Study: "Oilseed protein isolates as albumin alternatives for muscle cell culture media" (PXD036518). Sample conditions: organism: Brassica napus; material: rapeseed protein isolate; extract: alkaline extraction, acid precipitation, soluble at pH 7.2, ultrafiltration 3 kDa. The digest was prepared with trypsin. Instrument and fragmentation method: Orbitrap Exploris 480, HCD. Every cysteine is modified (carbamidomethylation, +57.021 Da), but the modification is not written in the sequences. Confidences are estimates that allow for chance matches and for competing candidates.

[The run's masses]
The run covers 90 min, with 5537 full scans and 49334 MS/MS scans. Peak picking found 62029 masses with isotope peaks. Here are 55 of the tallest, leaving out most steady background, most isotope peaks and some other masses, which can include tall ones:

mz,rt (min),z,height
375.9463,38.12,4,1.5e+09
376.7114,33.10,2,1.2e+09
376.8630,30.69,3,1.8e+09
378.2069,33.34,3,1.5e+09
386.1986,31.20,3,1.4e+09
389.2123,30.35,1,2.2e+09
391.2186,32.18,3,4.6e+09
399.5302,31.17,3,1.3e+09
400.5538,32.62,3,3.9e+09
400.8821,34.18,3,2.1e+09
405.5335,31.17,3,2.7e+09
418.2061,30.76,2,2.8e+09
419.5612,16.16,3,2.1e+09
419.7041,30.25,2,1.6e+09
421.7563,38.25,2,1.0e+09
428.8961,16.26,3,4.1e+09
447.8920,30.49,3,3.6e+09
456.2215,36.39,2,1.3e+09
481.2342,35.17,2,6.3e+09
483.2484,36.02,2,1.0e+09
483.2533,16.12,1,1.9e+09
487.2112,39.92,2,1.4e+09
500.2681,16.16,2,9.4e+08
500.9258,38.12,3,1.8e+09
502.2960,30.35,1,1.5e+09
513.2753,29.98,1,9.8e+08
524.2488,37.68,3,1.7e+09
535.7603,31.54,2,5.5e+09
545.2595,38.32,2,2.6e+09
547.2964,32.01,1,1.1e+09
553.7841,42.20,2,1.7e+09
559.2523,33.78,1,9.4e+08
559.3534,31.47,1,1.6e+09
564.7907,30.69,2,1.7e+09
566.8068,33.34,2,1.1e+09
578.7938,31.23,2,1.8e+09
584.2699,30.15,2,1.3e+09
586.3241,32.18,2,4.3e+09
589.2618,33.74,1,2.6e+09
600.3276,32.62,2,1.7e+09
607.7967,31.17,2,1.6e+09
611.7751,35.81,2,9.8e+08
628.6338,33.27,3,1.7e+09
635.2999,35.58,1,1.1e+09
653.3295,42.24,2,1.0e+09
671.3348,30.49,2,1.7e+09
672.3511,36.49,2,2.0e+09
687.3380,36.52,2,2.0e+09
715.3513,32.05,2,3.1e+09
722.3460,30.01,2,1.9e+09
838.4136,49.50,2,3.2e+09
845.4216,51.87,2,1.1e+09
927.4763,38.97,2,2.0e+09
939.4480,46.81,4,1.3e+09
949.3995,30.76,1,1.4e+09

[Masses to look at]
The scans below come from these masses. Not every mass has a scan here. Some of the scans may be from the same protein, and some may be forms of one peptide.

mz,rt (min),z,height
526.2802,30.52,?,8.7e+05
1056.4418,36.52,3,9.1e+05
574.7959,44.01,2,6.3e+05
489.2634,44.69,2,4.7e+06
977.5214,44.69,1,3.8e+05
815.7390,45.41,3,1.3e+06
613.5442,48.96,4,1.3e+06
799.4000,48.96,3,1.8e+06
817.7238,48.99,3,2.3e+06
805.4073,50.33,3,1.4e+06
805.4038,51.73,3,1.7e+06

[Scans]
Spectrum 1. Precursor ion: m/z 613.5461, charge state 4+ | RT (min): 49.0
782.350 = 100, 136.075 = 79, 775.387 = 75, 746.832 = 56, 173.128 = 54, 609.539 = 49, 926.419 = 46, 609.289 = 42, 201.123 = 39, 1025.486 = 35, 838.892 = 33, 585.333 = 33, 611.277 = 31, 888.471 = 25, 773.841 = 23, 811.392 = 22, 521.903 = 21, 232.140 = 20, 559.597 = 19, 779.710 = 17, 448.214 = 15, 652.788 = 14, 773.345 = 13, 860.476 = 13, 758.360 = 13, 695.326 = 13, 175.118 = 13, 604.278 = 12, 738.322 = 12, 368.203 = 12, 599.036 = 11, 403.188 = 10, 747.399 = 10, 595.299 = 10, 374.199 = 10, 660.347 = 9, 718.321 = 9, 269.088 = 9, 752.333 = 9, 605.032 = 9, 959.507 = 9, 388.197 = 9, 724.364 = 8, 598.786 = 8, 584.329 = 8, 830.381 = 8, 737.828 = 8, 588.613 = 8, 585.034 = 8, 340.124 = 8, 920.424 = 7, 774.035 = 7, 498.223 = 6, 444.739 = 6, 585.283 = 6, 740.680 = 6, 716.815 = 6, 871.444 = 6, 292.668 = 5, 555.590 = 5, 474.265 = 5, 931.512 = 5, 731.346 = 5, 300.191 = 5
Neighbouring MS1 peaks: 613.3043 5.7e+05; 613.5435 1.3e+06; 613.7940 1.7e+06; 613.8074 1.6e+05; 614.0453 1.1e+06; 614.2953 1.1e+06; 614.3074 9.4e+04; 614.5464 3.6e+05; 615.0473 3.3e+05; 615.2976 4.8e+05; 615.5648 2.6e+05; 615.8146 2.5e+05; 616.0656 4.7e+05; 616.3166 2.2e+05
Assigned peaks: no assignments
Likeliest peptide: unknown

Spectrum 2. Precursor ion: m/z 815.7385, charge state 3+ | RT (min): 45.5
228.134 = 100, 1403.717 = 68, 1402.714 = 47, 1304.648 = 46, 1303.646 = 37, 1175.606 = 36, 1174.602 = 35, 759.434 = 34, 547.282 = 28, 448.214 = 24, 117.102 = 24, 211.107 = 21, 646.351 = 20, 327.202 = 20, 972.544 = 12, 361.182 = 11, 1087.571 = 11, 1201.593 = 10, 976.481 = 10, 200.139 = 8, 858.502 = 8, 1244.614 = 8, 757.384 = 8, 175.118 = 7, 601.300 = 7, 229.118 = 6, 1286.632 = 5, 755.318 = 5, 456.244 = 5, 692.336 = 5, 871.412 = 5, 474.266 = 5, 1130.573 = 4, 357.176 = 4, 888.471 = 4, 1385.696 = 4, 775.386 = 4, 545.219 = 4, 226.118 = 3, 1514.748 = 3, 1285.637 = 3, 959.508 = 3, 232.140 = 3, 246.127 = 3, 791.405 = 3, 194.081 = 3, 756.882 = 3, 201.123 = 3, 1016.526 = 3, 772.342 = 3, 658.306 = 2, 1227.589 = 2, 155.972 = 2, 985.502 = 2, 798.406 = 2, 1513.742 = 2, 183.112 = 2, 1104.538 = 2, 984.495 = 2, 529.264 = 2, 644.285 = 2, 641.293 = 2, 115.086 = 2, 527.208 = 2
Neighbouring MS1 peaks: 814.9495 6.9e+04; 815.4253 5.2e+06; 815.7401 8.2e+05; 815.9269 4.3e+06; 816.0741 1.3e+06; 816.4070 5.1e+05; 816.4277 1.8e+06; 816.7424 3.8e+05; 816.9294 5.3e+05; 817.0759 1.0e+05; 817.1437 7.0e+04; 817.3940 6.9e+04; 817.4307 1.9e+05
Assigned peaks:
ion	m/z
y1 +R	175.118
y2 +G	232.140
y3 +E	361.182
y4 +I	474.266
y5 +W[+31.9898]	692.336
y6 +V	791.405
y8 +GQ	976.481
y9 +Q	1104.538
y10 +P	1201.593
y10^2+	601.300
b6	775.386
b7 +L	888.471
b8 +A	959.508
b9 +G	1016.526
b10 +N	1130.573
b11 +N	1244.614
b11-NH3	1227.589
Likeliest peptide: NPRPFYLAGNNPQGQVW[+31.9898]IEGR 40%
From: Cruciferin (CRUA, P11090) (or a close relative), if the peptide is right

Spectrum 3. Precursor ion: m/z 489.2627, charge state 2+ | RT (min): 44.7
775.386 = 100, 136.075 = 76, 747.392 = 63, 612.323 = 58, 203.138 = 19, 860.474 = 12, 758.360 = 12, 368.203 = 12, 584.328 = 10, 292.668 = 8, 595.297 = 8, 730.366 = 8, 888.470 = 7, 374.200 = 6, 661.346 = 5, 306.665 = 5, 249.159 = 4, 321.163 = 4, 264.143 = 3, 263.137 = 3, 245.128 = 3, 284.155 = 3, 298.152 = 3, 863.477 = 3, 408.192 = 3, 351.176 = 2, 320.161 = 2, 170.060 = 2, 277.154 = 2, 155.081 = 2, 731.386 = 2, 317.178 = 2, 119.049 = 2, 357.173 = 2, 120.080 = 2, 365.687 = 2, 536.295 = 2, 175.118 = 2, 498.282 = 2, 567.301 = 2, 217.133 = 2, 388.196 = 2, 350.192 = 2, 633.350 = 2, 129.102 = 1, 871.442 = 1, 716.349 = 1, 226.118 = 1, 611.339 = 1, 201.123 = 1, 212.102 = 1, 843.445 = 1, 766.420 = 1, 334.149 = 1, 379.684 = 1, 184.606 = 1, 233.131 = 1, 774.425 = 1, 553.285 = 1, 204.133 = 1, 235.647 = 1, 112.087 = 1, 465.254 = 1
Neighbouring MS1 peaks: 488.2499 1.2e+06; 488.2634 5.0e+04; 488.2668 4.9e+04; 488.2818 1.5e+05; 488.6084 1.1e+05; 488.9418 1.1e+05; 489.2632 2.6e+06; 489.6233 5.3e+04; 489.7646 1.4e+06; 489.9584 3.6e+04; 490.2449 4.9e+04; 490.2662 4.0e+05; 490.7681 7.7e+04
Assigned peaks:
ion	m/z
y2 +LA	203.138
y6	766.420
y7 +P	863.477
b2 +NP	212.102
b3 +R	368.203
b4 +P	465.254
b4^2+	233.131
b5 +F	612.323
b5^2+	306.665
b6 +Y	775.386
b6^2+	388.196
b7 +L	888.470
b3-H2O	350.192
b3-NH3	351.176
b5-NH3	595.297
b5-NH3^2+	298.152
b6-NH3	758.360
b6-NH3^2+	379.684
b7-NH3	871.442
a5	584.328
a6	747.392
a7	860.474
internal PF-CO	217.133
internal PF	245.128
internal YL-CO	249.159
internal YL	277.154
internal PFY	408.192
internal PRPF	498.282
internal PRPFY	661.346
internal PRPFYL	774.425
imm. R-NH3	112.087
imm. F	120.080
imm. Y	136.075
Likeliest peptide: NPRPFYLA 99%
From: Cruciferin (CRUA, P11090) (or a close relative)

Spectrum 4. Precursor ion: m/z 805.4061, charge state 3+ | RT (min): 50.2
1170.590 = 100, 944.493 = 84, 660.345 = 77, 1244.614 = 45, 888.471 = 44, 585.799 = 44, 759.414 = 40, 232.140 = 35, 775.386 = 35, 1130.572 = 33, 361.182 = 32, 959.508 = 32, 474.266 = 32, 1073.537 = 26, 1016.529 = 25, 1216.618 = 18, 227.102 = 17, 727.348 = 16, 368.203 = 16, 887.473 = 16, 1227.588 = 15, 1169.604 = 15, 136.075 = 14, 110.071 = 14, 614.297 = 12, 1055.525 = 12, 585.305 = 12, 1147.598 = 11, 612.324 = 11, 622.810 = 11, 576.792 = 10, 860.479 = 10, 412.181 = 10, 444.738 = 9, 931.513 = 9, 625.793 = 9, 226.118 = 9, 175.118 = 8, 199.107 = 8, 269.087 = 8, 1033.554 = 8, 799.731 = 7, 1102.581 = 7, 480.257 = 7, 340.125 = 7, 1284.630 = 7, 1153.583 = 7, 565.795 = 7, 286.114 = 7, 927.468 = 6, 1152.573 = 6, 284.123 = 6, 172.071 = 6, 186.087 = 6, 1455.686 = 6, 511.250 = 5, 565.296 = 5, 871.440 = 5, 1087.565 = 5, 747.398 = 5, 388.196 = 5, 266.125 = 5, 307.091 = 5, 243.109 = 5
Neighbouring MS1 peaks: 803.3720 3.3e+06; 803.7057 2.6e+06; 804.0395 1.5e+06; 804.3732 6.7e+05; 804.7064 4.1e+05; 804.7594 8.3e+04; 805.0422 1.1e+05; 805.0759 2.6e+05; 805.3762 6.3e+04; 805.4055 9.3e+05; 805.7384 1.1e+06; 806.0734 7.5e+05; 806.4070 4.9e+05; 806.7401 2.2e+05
Against scan 3, this peptide measures about 1436.69 Da heavier. Recurring here: that scan's b3, b5, b6, b6^2+ and b7.
Assigned peaks:
ion	m/z
y1 +R	175.118
y2 +G	232.140
y3 +E	361.182
y4 +I	474.266
y5 +W	660.345
y6 +V	759.414
y7 +Q	887.473
y8 +G	944.493
y9 +Q[+0.9840]	1073.537
y10 +P	1170.590
y10^2+	585.799
y11 +N	1284.630
y13 +GN	1455.686
b3 +NPR	368.203
b5 +PF	612.324
b6 +Y	775.386
b6^2+	388.196
b7 +L	888.471
b7^2+	444.738
b8 +A	959.508
b8^2+	480.257
b9 +G	1016.529
b10 +N	1130.572
b10^2+	565.795
b11 +N	1244.614
b11^2+	622.810
y8-NH3	927.468
y9-H2O	1055.525
y10-H2O	1152.573
y10-H2O^2+	576.792
b7-NH3	871.440
b11-NH3	1227.588
b11-NH3^2+	614.297
b13-NH3^2+	727.348
a7	860.479
a8	931.513
a10	1102.581
a11	1216.618
precursor-NH3^3+	799.731
internal GN	172.071
internal GQ	186.087
internal PQ[+0.9840]-CO	199.107
internal PQ[+0.9840]	227.102
internal AGN	243.109
internal PQ[+0.9840]G	284.123
internal GNN	286.114
internal PQ[+0.9840]GQ	412.181
internal PQ[+0.9840]GQV	511.250
imm. Y	136.075
y10-H2O isotope	1153.583
Likeliest peptide: NPRPFYLAGNNPQ[+0.9840]GQVWIEGR 98%
From: Cruciferin (CRUA, P11090) (or a close relative)

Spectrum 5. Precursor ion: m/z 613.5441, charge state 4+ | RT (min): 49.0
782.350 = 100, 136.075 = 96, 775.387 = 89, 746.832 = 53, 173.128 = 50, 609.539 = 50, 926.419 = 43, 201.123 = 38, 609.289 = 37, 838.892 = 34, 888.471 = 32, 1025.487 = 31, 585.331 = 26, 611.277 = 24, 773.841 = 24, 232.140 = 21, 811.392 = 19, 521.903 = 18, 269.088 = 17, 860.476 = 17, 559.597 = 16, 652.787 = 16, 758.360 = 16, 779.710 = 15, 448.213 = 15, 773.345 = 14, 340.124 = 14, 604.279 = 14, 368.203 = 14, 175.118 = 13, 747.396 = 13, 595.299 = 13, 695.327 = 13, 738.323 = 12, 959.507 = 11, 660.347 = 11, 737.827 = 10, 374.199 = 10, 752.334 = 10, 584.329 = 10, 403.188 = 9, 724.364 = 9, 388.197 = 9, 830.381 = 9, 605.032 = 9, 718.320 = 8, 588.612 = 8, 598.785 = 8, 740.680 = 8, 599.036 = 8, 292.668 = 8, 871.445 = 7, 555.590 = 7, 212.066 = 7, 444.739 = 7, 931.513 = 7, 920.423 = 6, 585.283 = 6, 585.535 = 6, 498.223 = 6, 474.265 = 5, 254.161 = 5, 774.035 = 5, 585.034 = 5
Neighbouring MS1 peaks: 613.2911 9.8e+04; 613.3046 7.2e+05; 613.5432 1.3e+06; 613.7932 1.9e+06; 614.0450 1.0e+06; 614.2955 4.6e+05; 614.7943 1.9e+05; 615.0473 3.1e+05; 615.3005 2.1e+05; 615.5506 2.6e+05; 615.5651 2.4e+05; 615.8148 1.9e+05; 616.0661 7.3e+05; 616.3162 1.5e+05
Assigned peaks: no assignments
Likeliest peptide: unknown

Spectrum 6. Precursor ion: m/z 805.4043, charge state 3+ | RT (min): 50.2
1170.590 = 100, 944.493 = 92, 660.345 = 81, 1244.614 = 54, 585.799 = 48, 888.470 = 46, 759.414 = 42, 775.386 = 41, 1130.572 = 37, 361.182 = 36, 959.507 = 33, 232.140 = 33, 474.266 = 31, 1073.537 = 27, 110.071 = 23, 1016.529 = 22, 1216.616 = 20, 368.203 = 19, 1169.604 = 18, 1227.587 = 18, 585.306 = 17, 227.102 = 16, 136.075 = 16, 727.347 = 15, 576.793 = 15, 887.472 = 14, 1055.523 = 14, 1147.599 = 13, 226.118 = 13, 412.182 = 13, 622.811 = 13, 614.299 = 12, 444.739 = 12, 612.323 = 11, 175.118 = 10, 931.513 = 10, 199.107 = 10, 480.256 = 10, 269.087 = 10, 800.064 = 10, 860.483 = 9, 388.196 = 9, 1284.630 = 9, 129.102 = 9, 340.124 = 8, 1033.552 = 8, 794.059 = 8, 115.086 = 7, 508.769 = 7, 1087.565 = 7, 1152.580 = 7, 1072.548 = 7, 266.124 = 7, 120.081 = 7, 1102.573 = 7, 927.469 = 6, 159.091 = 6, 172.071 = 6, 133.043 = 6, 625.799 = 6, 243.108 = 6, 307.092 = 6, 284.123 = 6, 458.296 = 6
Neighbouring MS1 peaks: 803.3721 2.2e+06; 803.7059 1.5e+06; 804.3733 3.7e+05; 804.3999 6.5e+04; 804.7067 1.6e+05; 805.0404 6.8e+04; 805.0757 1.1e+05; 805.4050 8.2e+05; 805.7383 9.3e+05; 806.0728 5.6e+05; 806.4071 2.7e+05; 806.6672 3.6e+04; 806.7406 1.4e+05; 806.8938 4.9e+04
Same precursor as scan 4 and at about the same time. Shared peaks include that scan's y5, y6, y7, y8, y9, y10, y10^2+ and y11.
Assigned peaks:
ion	m/z
y1 +R	175.118
y2 +G	232.140
y3 +E	361.182
y4 +I	474.266
y5 +W	660.345
y6 +V	759.414
y7 +Q	887.472
y8 +G	944.493
y9 +Q[+0.9840]	1073.537
y10 +P	1170.590
y10^2+	585.799
y11 +N	1284.630
b3 +NPR	368.203
b5 +PF	612.323
b6 +Y	775.386
b6^2+	388.196
b7 +L	888.470
b7^2+	444.739
b8 +A	959.507
b8^2+	480.256
b9 +G	1016.529
b9^2+	508.769
b10 +N	1130.572
b11 +N	1244.614
b11^2+	622.811
y8-NH3	927.469
y9-H2O	1055.523
y10-H2O	1152.580
y10-H2O^2+	576.793
b11-NH3	1227.587
b11-NH3^2+	614.299
b13-NH3^2+	727.347
a8	931.513
a10	1102.573
a11	1216.616
internal GN	172.071
internal PQ[+0.9840]-CO	199.107
internal PQ[+0.9840]	227.102
internal AGN	243.108
internal PQ[+0.9840]G	284.123
internal PQ[+0.9840]GQ	412.182
imm. F	120.081
imm. Y	136.075
imm. W	159.091
Likeliest peptide: NPRPFYLAGNNPQ[+0.9840]GQVWIEGR 90%; or NPRPFYLAGNNPQGQVWIEGR at M+1 10%
Either deamidation, or the instrument picked a heavier isotope.
From: Cruciferin (CRUA, P11090) (or a close relative)

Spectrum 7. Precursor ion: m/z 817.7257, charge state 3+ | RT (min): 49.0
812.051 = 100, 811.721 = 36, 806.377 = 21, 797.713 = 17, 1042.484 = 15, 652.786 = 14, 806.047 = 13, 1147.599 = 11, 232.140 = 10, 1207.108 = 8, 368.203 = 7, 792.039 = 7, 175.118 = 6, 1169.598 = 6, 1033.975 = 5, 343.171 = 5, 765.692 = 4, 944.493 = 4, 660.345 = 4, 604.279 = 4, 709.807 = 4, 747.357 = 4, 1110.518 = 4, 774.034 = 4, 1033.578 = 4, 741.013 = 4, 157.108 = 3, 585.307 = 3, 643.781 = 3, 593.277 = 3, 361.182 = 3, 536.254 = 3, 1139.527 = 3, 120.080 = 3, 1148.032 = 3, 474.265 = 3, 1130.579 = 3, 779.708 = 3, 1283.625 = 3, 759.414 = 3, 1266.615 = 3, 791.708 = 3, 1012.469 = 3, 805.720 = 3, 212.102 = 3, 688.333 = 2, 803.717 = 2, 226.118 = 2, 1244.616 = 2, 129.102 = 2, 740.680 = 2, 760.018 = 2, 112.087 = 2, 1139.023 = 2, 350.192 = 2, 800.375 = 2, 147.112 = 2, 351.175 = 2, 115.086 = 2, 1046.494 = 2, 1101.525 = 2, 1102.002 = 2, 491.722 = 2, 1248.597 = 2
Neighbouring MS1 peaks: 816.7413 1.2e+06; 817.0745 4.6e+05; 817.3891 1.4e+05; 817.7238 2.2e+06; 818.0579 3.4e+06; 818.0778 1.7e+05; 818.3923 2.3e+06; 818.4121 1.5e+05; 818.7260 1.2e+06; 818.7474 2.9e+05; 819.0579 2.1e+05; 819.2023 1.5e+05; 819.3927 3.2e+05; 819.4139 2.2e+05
Assigned peaks: no assignments
Likeliest peptide: no peptide assigned

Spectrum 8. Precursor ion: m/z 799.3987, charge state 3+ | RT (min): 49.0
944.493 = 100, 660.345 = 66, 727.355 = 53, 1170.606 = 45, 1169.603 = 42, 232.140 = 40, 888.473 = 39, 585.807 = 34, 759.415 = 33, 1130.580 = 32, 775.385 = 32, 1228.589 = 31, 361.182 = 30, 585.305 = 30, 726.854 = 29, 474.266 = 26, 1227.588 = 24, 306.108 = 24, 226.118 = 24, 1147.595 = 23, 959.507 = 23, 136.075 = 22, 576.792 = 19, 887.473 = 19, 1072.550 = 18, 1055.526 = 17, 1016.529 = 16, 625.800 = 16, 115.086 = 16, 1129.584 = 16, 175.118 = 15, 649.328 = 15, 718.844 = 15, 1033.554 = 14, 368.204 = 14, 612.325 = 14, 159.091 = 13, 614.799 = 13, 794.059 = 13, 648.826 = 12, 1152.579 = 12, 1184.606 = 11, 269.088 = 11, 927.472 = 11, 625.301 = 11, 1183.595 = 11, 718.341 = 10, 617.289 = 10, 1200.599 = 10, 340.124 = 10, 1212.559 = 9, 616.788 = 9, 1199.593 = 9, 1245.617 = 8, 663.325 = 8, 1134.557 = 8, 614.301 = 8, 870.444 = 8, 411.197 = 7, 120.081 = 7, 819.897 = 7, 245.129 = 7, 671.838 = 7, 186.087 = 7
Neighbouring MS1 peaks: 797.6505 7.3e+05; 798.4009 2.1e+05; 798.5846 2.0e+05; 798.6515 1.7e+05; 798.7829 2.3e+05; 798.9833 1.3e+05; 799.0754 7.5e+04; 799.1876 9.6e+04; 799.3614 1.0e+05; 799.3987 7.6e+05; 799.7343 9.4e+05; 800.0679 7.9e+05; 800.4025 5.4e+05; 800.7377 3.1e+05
Compared with scan 6, the neutral mass is about 18.02 Da lighter. Recurring here: that scan's y1, y2, y3, y4, y5, y6, y7 and y8.
Assigned peaks:
ion	m/z
y1 +R	175.118
y2 +G	232.140
y3 +E	361.182
y4 +I	474.266
y5 +W	660.345
y6 +V	759.415
y7 +Q	887.473
y8 +G	944.493
y9 +Q	1072.550
y10 +P	1169.603
y10^2+	585.305
b3 +NPR	368.204
b5 +PF	612.325
b6 +Y	775.385
b7 +L	888.473
b8 +A	959.507
b9 +G	1016.529
b10 +N	1130.580
b11 +N[-17.0265]	1227.588
b11^2+	614.301
b13^2+ +PQ	726.854
y7-NH3	870.444
y8-NH3	927.472
y9-NH3	1055.526
y10-NH3	1152.579
y10-NH3^2+	576.792
y11-NH3^2+	625.301
b13-NH3^2+	718.341
a11	1199.593
internal QG	186.087
internal PQ	226.118
internal PF	245.129
internal GNN[-17.0265]	269.088
internal AGNN[-17.0265]	340.124
internal PQGQ	411.197
internal PFYLAG	649.328
imm. F	120.081
imm. Y	136.075
imm. W	159.091
y10^2+ isotope	585.807
y11-NH3^2+ isotope	625.800
b13-NH3^2+ isotope	718.844
y10 isotope	1170.606
a11 isotope	1200.599
b11 isotope	1228.589
Likeliest peptide: NPRPFYLAGNN[-17.0265]PQGQVWIEGR 70%; or NPRPFYLAGN[-17.0265]NPQGQVWIEGR 5%
The site of the modification is ambiguous.
From: Cruciferin (CRUA, P11090) (or a close relative), if the peptide is right

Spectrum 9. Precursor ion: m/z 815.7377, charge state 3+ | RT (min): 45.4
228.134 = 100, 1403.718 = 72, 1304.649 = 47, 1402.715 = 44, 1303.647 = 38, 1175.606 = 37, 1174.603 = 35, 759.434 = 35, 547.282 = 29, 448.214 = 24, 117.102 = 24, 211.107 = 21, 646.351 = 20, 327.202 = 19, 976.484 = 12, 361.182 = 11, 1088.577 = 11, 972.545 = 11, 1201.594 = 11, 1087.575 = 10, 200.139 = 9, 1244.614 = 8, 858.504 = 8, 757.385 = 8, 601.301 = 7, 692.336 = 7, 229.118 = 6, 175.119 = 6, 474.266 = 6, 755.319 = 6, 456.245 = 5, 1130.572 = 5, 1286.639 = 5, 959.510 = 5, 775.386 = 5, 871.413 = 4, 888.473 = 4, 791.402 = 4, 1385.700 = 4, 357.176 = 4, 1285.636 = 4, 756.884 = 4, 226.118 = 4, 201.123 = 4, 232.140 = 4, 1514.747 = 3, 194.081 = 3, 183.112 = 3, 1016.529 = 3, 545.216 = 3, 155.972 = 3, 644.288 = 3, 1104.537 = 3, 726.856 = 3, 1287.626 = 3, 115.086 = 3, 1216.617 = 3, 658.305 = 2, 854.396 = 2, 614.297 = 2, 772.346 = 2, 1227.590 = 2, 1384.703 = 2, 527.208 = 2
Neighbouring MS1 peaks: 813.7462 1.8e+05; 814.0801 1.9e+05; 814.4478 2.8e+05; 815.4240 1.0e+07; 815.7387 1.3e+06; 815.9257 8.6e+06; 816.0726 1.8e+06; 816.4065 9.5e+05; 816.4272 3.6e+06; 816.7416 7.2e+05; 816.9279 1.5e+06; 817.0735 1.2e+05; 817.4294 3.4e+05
Assigned peaks:
ion	m/z
y1 +R	175.119
y2 +G	232.140
y3 +E	361.182
y4 +I	474.266
y5 +W[+31.9898]	692.336
y6 +V	791.402
y8 +GQ	976.484
y9 +Q	1104.537
y10 +P	1201.594
y10^2+	601.301
b6	775.386
b7 +L	888.473
b8 +A	959.510
b9 +G	1016.529
b10 +N	1130.572
b11 +N	1244.614
b11-NH3	1227.590
b11-NH3^2+	614.297
b13-NH3^2+	726.856
a11	1216.617
Likeliest peptide: NPRPFYLAGNNPQGQVW[+31.9898]IEGR 40%
From: Cruciferin (CRUA, P11090) (or a close relative), if the peptide is right

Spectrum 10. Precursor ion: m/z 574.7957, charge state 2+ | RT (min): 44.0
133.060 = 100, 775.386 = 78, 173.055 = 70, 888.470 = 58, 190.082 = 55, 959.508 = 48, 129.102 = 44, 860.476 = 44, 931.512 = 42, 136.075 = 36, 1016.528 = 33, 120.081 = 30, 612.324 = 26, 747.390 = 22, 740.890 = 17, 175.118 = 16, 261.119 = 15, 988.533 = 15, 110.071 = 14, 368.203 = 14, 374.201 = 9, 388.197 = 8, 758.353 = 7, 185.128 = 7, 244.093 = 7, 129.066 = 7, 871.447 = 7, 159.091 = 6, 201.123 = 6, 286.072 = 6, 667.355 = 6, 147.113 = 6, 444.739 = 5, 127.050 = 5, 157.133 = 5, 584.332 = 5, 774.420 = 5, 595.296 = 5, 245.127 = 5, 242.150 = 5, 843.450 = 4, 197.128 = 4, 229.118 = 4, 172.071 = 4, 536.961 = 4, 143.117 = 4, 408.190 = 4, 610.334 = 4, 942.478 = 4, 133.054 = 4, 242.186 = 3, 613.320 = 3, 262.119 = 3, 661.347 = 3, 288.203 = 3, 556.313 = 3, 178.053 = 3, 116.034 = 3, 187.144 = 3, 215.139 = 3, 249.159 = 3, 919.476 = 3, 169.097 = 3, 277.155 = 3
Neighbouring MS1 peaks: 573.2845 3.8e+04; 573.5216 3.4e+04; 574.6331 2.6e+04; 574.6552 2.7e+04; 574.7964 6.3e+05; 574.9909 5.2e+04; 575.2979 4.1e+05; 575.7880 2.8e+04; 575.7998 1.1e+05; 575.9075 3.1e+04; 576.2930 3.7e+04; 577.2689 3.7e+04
Relative to scan 3, the neutral mass is about 171.07 Da heavier. Shared peaks include scan 3's b3, b5, b6, b6^2+ and b7. Shifted by that mass: scan 3's y2 to 374.201 (y4 here).
Assigned peaks:
ion	m/z
y1 +N	133.060
y2 +G	190.082
y3 +A	261.119
y4 +L	374.201
b3 +NPR	368.203
b5 +PF	612.324
b6 +Y	775.386
b6^2+	388.197
b7 +L	888.470
b7^2+	444.739
b8 +A	959.508
b9 +G	1016.528
y1-NH3	116.034
y2-H2O	172.071
y2-NH3	173.055
y3-NH3	244.093
b5-NH3	595.296
b6-NH3	758.353
b7-NH3	871.447
b8-NH3	942.478
a5	584.332
a6	747.390
a7	860.476
a8	931.512
a9	988.533
internal AG	129.066
internal LA-CO	157.133
internal LA	185.128
internal LAG	242.150
internal PF	245.127
internal YL-CO	249.159
internal YL	277.155
internal PFY	408.190
internal PRPFY	661.347
imm. F	120.081
imm. Y	136.075
Likeliest peptide: NPRPFYLAGN 99%
From: Cruciferin (CRUA, P11090) (or a close relative)

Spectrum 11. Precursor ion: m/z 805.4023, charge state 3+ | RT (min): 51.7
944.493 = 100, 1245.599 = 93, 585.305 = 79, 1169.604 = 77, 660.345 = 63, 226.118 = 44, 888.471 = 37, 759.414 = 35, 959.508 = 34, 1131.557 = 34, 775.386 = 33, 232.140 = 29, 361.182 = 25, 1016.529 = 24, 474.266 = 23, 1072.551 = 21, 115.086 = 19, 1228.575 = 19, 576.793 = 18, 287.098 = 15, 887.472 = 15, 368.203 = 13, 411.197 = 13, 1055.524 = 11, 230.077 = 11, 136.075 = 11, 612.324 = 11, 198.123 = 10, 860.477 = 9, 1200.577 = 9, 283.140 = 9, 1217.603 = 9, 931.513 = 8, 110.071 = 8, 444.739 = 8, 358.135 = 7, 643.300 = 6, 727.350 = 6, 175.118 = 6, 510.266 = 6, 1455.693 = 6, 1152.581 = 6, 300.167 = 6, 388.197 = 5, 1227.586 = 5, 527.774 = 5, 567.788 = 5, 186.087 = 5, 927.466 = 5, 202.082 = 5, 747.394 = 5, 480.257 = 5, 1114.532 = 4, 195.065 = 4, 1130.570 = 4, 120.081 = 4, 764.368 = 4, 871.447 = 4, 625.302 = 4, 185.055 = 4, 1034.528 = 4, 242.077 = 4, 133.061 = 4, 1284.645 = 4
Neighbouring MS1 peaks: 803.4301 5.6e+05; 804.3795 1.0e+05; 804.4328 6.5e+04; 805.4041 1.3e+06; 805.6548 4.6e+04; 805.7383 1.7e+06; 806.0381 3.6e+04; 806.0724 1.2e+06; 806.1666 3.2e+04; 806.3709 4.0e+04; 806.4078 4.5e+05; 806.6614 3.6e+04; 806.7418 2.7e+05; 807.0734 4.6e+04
The same precursor as scan 6, but 2 min later. A modification may sit on another residue here, which would move the fragments between the two sites. Recurring here: scan 6's y1, y2, y3, y4, y5, y6, y7 and y8.
Assigned peaks:
ion	m/z
y1 +R	175.118
y2 +G	232.140
y3 +E	361.182
y4 +I	474.266
y5 +W	660.345
y6 +V	759.414
y7 +Q	887.472
y8 +G	944.493
y9 +Q	1072.551
y10 +P	1169.604
y10^2+	585.305
y13 +GN[+0.9840]N	1455.693
b3 +NPR	368.203
b5 +PF	612.324
b6 +Y	775.386
b6^2+	388.197
b7 +L	888.471
b7^2+	444.739
b8 +A	959.508
b8^2+	480.257
b9 +G	1016.529
b10 +N[+0.9840]	1131.557
b11 +N	1245.599
b14^2+ +PQG	764.368
y8-NH3	927.466
y9-NH3	1055.524
y9-H2O^2+	527.774
y10-NH3	1152.581
y10-NH3^2+	576.793
b7-NH3	871.447
b10-NH3	1114.532
b11-H2O	1227.586
b11-NH3	1228.575
b13-NH3^2+	727.350
a6	747.394
a7	860.477
a8	931.513
a11	1217.603
internal QG	186.087
internal PQ-CO	198.123
internal N[+0.9840]N-CO	202.082
internal PQ	226.118
internal N[+0.9840]N	230.077
internal PQG	283.140
internal GN[+0.9840]N	287.098
internal AGN[+0.9840]N	358.135
internal PQGQ	411.197
internal PQGQV	510.266
imm. F	120.081
imm. Y	136.075
Likeliest peptide: NPRPFYLAGN[+0.9840]NPQGQVWIEGR 75%; or NPRPFYLAGNN[+0.9840]PQGQVWIEGR 20%
The site of the modification is ambiguous.
From: Cruciferin (CRUA, P11090) (or a close relative)

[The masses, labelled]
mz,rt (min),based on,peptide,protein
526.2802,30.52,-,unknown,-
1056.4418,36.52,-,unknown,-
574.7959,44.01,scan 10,NPRPFYLAGN,CRUA (or a close relative)
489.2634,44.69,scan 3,NPRPFYLA,CRUA (or a close relative)
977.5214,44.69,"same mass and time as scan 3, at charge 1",NPRPFYLA,CRUA (or a close relative)
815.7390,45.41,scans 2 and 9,NPRPFYLAGNNPQGQVW[+31.9898]IEGR (only a guess),"CRUA (or a close relative), if the peptide is right"
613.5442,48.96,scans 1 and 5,unknown,-
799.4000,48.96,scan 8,NPRPFYLAGNN[-17.0265]PQGQVWIEGR (uncertain),"CRUA (or a close relative), if the peptide is right"
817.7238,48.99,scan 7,unknown,-
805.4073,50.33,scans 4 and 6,NPRPFYLAGNNPQ[+0.9840]GQVWIEGR,CRUA (or a close relative)
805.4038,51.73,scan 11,NPRPFYLAGN[+0.9840]NPQGQVWIEGR (site uncertain),CRUA (or a close relative)

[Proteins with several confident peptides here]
- Scans 3, 4, 6, 10 and 11: 3 peptides of Cruciferin (CRUA, P11090). These scans cover residues 213-233 of its 488 residues. Each could also come from a close relative. Scans 2, 8 and 9 may belong here too.